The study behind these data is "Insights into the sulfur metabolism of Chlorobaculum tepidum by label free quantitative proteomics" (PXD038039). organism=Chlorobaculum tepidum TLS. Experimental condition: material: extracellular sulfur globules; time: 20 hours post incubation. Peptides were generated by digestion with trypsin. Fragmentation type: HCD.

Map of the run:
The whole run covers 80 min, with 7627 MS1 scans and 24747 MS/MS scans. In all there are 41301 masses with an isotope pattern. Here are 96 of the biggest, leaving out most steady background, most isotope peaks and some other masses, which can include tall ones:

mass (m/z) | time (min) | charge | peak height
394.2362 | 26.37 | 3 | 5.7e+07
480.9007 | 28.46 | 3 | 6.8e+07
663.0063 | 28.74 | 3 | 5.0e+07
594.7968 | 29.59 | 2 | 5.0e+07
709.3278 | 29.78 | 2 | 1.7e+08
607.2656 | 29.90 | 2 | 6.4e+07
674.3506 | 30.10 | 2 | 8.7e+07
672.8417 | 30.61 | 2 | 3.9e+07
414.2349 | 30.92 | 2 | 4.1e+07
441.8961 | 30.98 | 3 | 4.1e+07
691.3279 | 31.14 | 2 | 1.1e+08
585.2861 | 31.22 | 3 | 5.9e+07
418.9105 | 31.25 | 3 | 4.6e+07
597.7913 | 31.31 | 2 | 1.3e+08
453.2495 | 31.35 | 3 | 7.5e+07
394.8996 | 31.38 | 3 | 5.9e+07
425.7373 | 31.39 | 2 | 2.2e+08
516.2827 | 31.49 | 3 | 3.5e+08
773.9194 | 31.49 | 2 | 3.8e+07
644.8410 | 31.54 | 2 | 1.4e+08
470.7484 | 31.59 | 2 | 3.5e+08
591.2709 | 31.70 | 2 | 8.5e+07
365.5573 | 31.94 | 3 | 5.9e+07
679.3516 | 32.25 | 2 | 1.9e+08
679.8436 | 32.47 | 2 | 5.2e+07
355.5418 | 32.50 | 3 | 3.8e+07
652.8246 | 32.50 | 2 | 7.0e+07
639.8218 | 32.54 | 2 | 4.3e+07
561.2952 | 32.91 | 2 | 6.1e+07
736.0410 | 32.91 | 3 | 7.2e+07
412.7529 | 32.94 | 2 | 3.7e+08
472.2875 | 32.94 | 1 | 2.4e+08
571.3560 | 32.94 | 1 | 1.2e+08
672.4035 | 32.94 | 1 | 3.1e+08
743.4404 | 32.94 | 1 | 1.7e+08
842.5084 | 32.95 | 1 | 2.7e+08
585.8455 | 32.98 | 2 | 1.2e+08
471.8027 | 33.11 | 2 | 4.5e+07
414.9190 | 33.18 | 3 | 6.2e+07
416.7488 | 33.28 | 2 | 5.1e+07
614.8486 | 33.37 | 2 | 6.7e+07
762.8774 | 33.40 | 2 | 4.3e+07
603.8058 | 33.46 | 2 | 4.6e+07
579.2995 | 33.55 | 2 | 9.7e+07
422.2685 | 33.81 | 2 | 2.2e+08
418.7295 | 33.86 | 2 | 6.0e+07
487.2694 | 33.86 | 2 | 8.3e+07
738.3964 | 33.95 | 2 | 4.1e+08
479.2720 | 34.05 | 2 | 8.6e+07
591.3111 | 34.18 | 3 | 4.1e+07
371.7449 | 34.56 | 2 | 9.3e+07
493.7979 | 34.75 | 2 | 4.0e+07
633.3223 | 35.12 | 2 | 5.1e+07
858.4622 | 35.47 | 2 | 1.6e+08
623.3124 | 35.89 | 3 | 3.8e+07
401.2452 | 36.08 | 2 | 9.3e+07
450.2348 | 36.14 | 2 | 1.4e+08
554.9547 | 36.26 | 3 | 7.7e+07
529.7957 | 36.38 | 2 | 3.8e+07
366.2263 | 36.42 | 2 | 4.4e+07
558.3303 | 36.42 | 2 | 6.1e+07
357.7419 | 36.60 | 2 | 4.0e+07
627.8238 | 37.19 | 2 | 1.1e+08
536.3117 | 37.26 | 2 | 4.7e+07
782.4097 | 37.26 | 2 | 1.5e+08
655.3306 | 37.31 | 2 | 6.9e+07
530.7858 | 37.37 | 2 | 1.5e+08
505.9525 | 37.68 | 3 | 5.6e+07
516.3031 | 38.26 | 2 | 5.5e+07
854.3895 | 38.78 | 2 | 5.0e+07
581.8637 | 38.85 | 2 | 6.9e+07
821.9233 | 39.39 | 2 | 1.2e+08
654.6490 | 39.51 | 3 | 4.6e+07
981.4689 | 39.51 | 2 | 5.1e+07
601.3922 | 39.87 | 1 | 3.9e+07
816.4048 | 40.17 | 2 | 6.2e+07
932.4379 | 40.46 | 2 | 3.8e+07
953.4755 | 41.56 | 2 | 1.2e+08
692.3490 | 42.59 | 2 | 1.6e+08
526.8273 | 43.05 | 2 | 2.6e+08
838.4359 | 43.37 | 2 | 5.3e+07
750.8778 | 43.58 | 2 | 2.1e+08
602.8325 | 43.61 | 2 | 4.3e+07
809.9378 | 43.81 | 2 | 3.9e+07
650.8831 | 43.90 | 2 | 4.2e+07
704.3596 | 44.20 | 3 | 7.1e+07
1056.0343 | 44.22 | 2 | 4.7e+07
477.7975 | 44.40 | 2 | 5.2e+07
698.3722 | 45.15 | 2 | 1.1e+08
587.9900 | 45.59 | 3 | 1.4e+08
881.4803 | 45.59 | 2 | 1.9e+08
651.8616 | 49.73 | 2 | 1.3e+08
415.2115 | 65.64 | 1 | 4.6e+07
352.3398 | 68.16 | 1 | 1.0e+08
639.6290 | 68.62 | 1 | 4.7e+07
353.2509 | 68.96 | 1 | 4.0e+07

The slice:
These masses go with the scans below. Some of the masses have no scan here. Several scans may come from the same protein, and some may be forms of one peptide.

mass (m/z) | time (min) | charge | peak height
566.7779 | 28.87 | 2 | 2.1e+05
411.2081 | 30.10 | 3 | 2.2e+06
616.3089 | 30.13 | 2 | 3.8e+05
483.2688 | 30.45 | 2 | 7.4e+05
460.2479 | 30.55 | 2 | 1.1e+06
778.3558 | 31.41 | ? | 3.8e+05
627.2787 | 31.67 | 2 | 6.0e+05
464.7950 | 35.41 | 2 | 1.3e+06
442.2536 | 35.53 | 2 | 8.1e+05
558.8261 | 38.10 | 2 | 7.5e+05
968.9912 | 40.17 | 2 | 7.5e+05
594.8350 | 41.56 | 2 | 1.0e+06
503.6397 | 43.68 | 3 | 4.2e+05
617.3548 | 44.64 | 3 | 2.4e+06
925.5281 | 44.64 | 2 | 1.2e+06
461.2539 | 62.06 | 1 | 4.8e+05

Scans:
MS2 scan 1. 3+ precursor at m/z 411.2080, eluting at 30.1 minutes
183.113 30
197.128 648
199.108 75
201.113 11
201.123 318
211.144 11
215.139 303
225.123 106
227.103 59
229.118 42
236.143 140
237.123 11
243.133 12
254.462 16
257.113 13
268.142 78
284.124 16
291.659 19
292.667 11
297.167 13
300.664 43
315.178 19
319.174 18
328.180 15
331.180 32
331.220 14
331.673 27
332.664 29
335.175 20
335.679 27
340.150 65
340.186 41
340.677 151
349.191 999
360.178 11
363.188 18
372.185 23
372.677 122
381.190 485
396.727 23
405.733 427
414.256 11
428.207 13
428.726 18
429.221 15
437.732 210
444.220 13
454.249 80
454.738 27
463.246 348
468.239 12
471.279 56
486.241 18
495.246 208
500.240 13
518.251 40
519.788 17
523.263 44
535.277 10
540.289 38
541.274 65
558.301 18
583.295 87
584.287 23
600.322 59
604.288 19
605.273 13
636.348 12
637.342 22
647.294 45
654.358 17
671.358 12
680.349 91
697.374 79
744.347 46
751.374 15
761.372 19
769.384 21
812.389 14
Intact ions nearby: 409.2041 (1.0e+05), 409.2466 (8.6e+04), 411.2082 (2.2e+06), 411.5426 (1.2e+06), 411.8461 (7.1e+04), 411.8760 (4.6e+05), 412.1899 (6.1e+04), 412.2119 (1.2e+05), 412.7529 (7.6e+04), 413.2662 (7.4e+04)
Interpreted peaks:
y_2 +RR: 331.220
y_4 +GM[Oxidation]: 535.277
y_4(2+): 268.142
y_5(2+) +E: 332.664
y_6 +P: 761.372
y_6(2+): 381.190
y_7(2+) +L: 437.732
y_8(2+) +D: 495.246
b_2 +EI: 243.133
y_3-CH4SO: 414.256
y_4-CH4SO: 471.279
y_4-NH3: 518.251
y_4-CH4SO(2+): 236.143
y_5-CH4SO: 600.322
y_5-NH3: 647.294
y_5-CH4SO(2+): 300.664
y_6-CH4SO: 697.374
y_6-NH3: 744.347
y_6-CH4SO(2+): 349.191
y_6-H2O(2+): 372.185
y_6-NH3(2+): 372.677
y_7-CH4SO(2+): 405.733
y_7-H2O(2+): 428.726
y_7-NH3(2+): 429.221
y_8-CH4SO(2+): 463.246
y_8-H2O(2+): 486.241
b_2-H2O: 225.123
b_3-H2O: 340.150
a_2: 215.139
int. PEG: 284.124
int. LPE: 340.186
Match: EIDLPEGM[Oxidation]RR (confident, 99%)

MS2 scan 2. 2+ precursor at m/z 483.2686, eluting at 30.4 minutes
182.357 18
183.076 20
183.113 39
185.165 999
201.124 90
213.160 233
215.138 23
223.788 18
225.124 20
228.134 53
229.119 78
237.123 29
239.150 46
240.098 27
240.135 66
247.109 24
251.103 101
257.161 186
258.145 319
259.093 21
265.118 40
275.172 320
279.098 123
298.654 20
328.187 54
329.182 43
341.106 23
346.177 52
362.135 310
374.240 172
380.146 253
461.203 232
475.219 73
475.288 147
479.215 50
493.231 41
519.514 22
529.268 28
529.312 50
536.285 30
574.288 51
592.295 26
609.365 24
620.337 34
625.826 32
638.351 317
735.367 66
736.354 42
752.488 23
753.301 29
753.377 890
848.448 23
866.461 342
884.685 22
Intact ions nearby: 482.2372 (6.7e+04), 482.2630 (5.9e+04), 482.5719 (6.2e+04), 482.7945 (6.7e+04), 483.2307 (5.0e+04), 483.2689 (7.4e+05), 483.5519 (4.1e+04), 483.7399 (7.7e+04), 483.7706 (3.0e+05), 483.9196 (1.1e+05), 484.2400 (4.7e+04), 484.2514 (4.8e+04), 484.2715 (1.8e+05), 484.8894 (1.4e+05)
Interpreted peaks:
y_2 +QK: 275.172
y_3 +V: 374.240
y_4 +T: 475.288
y_5 +Y: 638.351
y_6 +D: 753.377
y_7 +L: 866.461
b_2 +VL: 213.160
b_3 +D: 328.187
b_5 +YT: 592.295
y_2-H2O: 257.161
y_2-NH3: 258.145
y_5-H2O: 620.337
y_6-H2O: 735.367
y_6-NH3: 736.354
y_7-H2O: 848.448
b_5-H2O: 574.288
a_2: 185.165
int. TV-H2O: 183.113
int. TV: 201.124
int. VQ: 228.134
int. LD: 229.119
int. YT-CO: 237.123
int. YT-H2O: 247.109
int. DY-CO: 251.103
int. YT: 265.118
int. DY: 279.098
int. TVQ: 329.182
int. DYT-H2O: 362.135
int. DYT: 380.146
int. DYTV: 479.215
int. LDYT: 493.231
Match: VLDYTVQK (confident, 99%)

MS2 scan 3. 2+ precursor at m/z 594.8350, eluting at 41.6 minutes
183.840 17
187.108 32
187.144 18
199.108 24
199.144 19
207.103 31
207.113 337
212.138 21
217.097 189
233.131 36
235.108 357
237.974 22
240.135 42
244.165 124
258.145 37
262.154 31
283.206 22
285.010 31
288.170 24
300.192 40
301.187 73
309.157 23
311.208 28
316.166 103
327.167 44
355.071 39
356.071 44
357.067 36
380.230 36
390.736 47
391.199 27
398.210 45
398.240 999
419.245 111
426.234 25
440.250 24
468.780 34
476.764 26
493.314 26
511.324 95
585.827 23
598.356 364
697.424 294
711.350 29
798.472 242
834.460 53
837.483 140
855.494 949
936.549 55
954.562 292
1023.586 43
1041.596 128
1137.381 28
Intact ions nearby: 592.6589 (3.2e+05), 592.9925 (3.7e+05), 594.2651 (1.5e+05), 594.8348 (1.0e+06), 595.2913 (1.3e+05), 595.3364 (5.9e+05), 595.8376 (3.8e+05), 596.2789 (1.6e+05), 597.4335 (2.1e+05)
Interpreted peaks:
y_2 +PK: 244.165
y_3 +G: 301.187
y_4 +P: 398.240
y_5 +L: 511.324
y_6 +S: 598.356
y_7 +V: 697.424
y_8 +T: 798.472
y_9 +G: 855.494
y_10 +V: 954.562
y_11 +S: 1041.596
b_2 +FS: 235.108
b_4 +VG: 391.199
y_4-H2O: 380.230
y_8-H2O(2+): 390.736
y_9-H2O: 837.483
y_9-H2O(2+): 419.245
y_10-H2O: 936.549
y_10-H2O(2+): 468.780
y_11-H2O: 1023.586
b_2-H2O: 217.097
b_3-H2O: 316.166
a_2: 207.113
precursor-H2O(2+): 585.827
int. SV: 187.108
int. VGT-H2O: 240.135
int. VGT: 258.145
int. VSL: 300.192
Match: FSVGTVSLPGPK (confident, 99%)

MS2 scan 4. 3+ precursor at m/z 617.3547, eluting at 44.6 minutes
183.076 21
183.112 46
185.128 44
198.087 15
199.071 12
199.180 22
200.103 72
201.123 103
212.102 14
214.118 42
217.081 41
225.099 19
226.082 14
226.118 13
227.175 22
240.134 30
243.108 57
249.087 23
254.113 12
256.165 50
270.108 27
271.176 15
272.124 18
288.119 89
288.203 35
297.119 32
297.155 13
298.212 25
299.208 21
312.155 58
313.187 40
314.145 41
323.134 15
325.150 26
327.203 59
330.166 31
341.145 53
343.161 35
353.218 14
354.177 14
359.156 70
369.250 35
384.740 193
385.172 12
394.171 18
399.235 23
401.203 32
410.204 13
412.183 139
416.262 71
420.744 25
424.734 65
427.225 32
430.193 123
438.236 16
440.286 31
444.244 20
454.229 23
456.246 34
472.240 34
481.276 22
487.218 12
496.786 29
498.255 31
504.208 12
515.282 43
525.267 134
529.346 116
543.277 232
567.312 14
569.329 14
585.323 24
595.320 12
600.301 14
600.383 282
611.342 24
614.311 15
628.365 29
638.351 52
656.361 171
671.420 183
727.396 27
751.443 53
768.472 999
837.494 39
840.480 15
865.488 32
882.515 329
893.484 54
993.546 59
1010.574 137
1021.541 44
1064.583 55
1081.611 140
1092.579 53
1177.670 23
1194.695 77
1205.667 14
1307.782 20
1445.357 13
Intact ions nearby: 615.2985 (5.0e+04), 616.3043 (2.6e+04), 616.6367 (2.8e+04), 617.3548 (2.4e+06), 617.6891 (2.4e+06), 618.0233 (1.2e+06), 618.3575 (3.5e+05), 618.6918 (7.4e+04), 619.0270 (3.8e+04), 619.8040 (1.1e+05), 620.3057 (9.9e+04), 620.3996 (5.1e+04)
Interpreted peaks:
y_2 +LR: 288.203
y_3 +Q: 416.262
y_4 +L: 529.346
y_5 +A: 600.383
y_6 +A: 671.420
y_7 +P: 768.472
y_7(2+): 384.740
y_8 +N: 882.515
y_9 +Q: 1010.574
y_10 +A: 1081.611
y_11 +I: 1194.695
y_12 +I: 1307.782
b_2 +IS: 201.123
b_3 +E: 330.166
b_4 +A: 401.203
b_5 +A: 472.240
b_6 +A: 543.277
b_7 +I: 656.361
b_9 +IA: 840.480
y_2-NH3: 271.176
y_3-NH3: 399.235
y_8-NH3: 865.488
y_9-NH3: 993.546
y_11-NH3: 1177.670
b_2-H2O: 183.112
b_3-H2O: 312.155
b_5-H2O: 454.229
b_6-H2O: 525.267
b_7-H2O: 638.351
b_11-H2O: 1064.583
a_5: 444.244
a_6: 515.282
a_7: 628.365
int. AI: 185.128
int. SE-H2O: 199.071
int. II-CO: 199.180
int. AQ: 200.103
int. NP: 212.102
int. AAA: 214.118
int. SE: 217.081
int. II: 227.175
int. PAA: 240.134
int. QN: 243.108
int. EAA-H2O: 254.113
int. AAI: 256.165
int. SEA-H2O: 270.108
int. EAA: 272.124
int. SEA: 288.119
int. AII: 298.212
int. IAQ: 313.187
int. AQN: 314.145
int. AAAI: 327.203
int. EAAA: 343.161
int. PAAL: 353.218
int. NPAA: 354.177
int. SEAA: 359.156
int. AAII: 369.250
int. PAALQ: 481.276
Match: ISEAAAIIAQNPAALQLR (confident, 99%)

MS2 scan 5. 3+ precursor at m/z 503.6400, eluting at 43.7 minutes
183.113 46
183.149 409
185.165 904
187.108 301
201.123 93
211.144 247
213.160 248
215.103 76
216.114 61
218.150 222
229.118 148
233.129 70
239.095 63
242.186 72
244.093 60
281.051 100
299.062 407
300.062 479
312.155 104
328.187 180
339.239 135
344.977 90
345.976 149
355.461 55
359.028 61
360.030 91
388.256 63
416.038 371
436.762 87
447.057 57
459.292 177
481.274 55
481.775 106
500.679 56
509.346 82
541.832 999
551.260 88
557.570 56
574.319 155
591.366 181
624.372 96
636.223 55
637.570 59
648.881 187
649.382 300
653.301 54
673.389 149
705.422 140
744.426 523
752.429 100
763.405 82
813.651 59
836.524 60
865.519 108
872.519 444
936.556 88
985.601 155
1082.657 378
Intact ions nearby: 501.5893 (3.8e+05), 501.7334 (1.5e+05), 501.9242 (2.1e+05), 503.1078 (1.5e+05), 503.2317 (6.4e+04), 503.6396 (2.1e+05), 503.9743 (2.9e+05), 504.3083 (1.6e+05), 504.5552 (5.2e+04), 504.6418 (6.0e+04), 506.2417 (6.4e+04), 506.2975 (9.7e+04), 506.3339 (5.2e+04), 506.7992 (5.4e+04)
Interpreted peaks:
y_2 +AK: 218.150
y_4 +QL: 459.292
y_5 +D: 574.319
y_6 +V: 673.389
y_7 +A: 744.426
y_8 +K: 872.519
y_8(2+): 436.762
y_9 +L: 985.601
y_10 +P: 1082.657
y_10(2+): 541.832
y_11(2+) +V: 591.366
y_12(2+) +D: 648.881
y_13(2+) +L: 705.422
b_2 +VL: 213.160
b_3 +D: 328.187
b_8: 836.524
y_2-NH3: 201.123
a_2: 185.165
int. PL-CO: 183.149
int. DV-CO: 187.108
int. PL: 211.144
int. DV: 215.103
int. LD: 229.118
int. LK: 242.186
int. DQ: 244.093
int. DVP: 312.155
int. PLK: 339.239
int. PLKAV: 509.346
int. PLKAVD: 624.372
Match: VLDVPLKAVDQLAK (confident, 99%)

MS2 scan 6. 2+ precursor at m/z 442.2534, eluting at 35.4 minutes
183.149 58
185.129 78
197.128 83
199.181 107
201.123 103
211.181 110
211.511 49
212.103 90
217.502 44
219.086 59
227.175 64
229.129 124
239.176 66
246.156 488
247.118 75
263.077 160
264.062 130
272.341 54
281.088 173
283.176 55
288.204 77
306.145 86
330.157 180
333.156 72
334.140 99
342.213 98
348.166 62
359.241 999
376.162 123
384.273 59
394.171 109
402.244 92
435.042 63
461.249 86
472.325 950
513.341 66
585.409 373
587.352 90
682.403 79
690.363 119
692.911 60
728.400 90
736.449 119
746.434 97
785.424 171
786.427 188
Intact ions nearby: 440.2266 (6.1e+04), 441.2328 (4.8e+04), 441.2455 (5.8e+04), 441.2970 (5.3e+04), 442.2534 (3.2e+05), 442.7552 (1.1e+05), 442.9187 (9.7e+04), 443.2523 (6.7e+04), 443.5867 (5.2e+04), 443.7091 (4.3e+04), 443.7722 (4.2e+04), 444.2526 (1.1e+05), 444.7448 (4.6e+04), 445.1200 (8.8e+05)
Interpreted peaks: no assignments
Match: unknown

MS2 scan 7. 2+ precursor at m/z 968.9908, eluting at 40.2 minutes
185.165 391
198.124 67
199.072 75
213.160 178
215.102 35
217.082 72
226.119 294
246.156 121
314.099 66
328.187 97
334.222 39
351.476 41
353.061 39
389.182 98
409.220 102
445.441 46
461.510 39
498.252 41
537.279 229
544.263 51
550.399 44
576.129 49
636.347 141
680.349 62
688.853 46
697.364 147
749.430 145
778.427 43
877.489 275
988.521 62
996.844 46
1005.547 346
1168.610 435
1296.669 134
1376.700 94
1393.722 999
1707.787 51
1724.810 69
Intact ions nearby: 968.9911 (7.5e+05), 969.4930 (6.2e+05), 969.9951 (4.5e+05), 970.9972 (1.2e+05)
Interpreted peaks:
y_2 +AR: 246.156
y_3 +Y: 409.220
y_4 +Q: 537.279
y_5 +V: 636.347
y_6 +L: 749.430
y_7 +Q: 877.489
y_8 +Q: 1005.547
y_9 +Y: 1168.610
y_10 +Q: 1296.669
y_11 +P: 1393.722
y_11(2+): 697.364
y_14 +DTD: 1724.810
b_2 +LV: 213.160
b_3 +D: 328.187
b_5 +TD: 544.263
y_8-NH3: 988.521
y_11-NH3: 1376.700
y_11-NH3(2+): 688.853
y_14-NH3: 1707.787
a_2: 185.165
int. PQ-CO: 198.124
int. DT-H2O: 199.072
int. VD: 215.102
int. DT: 217.082
int. PQ: 226.119
int. PQY: 389.182
Match: LVDTDPQYQQLVQYAR (confident, 99%)

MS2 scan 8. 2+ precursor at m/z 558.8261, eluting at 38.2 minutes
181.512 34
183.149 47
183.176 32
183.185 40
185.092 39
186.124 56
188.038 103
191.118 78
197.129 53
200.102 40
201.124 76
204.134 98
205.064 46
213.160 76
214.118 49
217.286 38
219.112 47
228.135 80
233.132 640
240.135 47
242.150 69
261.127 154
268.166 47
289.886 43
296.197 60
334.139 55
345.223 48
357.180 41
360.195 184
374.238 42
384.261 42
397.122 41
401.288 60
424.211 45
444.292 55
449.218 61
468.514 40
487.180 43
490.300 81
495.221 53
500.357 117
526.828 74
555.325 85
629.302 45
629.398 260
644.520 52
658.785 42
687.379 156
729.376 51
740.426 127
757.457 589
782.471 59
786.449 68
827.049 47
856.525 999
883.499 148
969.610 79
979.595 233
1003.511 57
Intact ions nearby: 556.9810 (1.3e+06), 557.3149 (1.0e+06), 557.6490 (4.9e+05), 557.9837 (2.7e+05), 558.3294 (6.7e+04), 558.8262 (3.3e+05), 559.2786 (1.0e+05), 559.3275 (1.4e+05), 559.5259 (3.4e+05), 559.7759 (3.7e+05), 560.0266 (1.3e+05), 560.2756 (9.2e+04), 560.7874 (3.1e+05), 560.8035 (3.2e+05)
Interpreted peaks:
y_3 +IIR: 401.288
y_4 +V: 500.357
y_5 +E: 629.398
y_6 +Q: 757.457
y_7 +V: 856.525
y_8 +I: 969.610
b_2 +M[Oxidation]I: 261.127
b_3 +V: 360.195
y_3-NH3: 384.261
y_6-NH3: 740.426
b_2-CH4SO: 197.129
b_3-CH4SO: 296.197
a_2: 233.132
precursor-CH4SO(2+): 526.828
int. IV: 213.160
int. VQ: 228.135
int. VQE: 357.180
Match: M[Oxidation]IVQEVIIR (confident, 99%)

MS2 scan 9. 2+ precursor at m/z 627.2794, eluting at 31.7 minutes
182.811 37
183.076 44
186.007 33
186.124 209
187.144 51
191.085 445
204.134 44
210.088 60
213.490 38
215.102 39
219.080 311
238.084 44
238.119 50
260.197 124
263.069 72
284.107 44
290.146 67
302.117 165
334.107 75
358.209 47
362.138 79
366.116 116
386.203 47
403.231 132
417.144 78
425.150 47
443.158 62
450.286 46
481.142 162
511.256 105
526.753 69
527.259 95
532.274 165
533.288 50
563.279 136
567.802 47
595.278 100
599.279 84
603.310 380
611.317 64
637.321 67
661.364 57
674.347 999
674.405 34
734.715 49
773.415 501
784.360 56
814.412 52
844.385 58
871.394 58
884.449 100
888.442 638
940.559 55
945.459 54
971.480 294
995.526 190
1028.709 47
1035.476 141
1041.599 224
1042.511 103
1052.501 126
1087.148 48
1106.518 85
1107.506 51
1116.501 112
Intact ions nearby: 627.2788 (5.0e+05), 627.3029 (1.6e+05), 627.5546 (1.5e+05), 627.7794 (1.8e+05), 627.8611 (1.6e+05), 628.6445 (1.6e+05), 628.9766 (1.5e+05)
Interpreted peaks:
y_2 +DR: 290.146
y_3 +L: 403.231
y_4 +E: 532.274
y_5 +A: 603.310
y_6 +A: 674.347
y_7 +V: 773.415
y_8 +D: 888.442
y_9 +M[Oxidation]: 1035.476
y_10 +A: 1106.518
b_2 +M[Oxidation]A: 219.080
b_3 +M[Oxidation]: 366.116
b_4 +D: 481.142
y_3-NH3: 386.203
y_9-CH4SO: 971.480
y_10-CH4SO: 1042.511
b_3-CH4SO: 302.117
b_4-CH4SO: 417.144
a_2: 191.085
precursor-CH4SO(2+): 595.278
int. DV: 215.102
int. M[Oxidation]D: 263.069
int. AM[Oxidation]D: 334.107
int. M[Oxidation]DV: 362.138
Match: M[Oxidation]AM[Oxidation]DVAAELDR (confident, 99%)

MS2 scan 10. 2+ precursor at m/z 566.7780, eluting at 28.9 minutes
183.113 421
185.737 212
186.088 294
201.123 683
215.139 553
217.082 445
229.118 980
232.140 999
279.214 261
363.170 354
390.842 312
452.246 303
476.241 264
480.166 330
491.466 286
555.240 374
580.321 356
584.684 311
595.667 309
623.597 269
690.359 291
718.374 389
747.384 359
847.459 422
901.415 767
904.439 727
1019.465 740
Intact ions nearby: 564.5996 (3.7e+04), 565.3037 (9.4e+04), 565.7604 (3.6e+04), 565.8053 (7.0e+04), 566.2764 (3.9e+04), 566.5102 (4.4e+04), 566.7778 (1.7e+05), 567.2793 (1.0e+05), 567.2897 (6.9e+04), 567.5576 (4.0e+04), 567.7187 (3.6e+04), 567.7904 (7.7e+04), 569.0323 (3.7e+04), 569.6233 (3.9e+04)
Interpreted peaks:
y_7: 718.374
y_9 +AD: 904.439
y_10 +D: 1019.465
b_2 +ID: 229.118
a_2: 201.123
Match: IDADDASQLGK (leaning, 80%)

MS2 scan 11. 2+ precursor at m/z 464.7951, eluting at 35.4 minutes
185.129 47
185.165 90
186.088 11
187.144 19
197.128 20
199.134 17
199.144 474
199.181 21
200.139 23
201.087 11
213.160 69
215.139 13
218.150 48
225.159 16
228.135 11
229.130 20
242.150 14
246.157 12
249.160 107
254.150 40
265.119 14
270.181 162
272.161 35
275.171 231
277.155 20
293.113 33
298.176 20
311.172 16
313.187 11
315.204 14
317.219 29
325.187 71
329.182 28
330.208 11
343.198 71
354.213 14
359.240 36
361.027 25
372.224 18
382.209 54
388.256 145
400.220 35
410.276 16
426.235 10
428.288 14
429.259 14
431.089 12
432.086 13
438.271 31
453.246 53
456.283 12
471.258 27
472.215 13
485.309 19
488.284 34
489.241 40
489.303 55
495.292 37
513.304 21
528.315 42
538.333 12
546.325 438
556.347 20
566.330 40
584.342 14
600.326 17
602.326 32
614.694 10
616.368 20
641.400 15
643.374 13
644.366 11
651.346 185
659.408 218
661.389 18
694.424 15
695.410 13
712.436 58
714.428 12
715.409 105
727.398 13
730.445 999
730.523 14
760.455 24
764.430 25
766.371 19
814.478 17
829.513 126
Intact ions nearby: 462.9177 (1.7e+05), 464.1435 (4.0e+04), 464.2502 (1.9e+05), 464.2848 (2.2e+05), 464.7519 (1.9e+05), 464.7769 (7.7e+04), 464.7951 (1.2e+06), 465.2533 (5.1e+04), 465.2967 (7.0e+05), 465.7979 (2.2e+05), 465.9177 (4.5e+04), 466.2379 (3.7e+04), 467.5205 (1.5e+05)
Interpreted peaks:
y_2 +AK: 218.150
y_3 +G: 275.171
y_4 +L: 388.256
y_5 +T: 489.303
y_6 +G: 546.325
y_7 +I: 659.408
y_7(2+): 330.208
y_8 +A: 730.445
y_9 +V: 829.513
b_2 +VV: 199.144
b_3 +A: 270.181
y_2-H2O: 200.139
y_6-H2O: 528.315
y_7-H2O: 641.400
y_8-H2O: 712.436
precursor-NH3(2+): 456.283
int. AI: 185.129
int. TL-CO: 187.144
int. TL-H2O: 197.128
int. TL: 215.139
int. AIG: 242.150
int. IGT-H2O: 254.150
int. IGT: 272.161
int. GTLG: 329.182
int. AIGT: 343.198
Match: VVAIGTLGAK (confident, 99%)
Probably mixed in: IVLIAQDR [z=2] - b_2 213.160, y_4 489.241, y_5 602.326, y_6 715.409, y_7 814.478

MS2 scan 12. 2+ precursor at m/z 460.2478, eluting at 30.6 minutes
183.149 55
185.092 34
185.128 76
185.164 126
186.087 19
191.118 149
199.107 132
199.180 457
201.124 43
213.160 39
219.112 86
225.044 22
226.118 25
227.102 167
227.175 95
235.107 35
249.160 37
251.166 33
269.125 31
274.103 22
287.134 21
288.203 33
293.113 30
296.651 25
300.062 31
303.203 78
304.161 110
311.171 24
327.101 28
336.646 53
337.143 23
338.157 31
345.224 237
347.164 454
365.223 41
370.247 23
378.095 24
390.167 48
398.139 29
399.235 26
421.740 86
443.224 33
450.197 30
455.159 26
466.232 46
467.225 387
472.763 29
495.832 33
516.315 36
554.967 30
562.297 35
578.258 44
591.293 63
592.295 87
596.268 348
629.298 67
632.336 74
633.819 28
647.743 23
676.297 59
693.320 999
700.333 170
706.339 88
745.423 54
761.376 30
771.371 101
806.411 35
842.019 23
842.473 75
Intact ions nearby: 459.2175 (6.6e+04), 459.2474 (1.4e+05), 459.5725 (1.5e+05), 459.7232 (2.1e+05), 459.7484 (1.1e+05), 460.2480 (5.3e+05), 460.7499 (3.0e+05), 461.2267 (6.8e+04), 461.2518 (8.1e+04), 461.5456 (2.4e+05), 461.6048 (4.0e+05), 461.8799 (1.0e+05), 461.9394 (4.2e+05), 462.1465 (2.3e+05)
Interpreted peaks:
y_2 +ER: 304.161
y_3 +Y: 467.225
y_4 +E: 596.268
y_5 +P: 693.320
y_5(2+): 347.164
y_6 +L: 806.411
b_2 +IL: 227.175
y_2-NH3: 287.134
y_3-NH3: 450.197
y_4-H2O: 578.258
y_5-NH3: 676.297
y_5-H2O(2+): 338.157
a_2: 199.180
int. PE-CO: 199.107
int. PE: 227.102
int. EY: 293.113
int. PEY: 390.167
Match: ILPEYER (confident, 99%)

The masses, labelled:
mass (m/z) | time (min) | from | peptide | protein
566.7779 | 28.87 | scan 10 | IDADDASQLGK (uncertain) | dnaE, if the peptide is right
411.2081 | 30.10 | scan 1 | EIDLPEGM[Oxidation]RR | Protein QmcA (Q8KE93)
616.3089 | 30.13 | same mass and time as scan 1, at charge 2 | EIDLPEGM[Oxidation]RR | Protein QmcA (Q8KE93)
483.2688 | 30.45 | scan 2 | VLDYTVQK | dnaE
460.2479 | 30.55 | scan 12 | ILPEYER | Protein QmcA (Q8KE93)
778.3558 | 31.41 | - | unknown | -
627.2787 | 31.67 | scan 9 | M[Oxidation]AM[Oxidation]DVAAELDR | kdsA
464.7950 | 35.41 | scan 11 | VVAIGTLGAK | dnaE
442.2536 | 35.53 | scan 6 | unknown | -
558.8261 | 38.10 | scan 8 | M[Oxidation]IVQEVIIR | ptsH
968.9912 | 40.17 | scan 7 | LVDTDPQYQQLVQYAR | dnaE
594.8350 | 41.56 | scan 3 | FSVGTVSLPGPK | kdsA
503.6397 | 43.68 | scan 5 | VLDVPLKAVDQLAK | dnaE
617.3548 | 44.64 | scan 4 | ISEAAAIIAQNPAALQLR | Protein QmcA (Q8KE93)
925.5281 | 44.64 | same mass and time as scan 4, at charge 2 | ISEAAAIIAQNPAALQLR | Protein QmcA (Q8KE93)
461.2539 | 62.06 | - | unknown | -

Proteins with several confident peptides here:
- Scans 1, 4 and 12: 3 peptides of Protein QmcA (CT0796, Q8KE93). These scans cover residues 23-29, 161-170 and 199-216 of its 249 residues.
- Scans 2, 5, 7 and 11: 4 peptides of DNA polymerase III subunit alpha (dnaE, Q8KE50). These scans cover residues 417-424, 433-442, 451-464 and 487-502 of its 1190 residues. Scan 10 may belong here too.
- Scans 3 and 9: 2 peptides of 3-deoxy-8-phosphooctulonate synthase (kdsA, Q8KG80). These scans cover residues 4-15 and 31-41 of its 280 residues.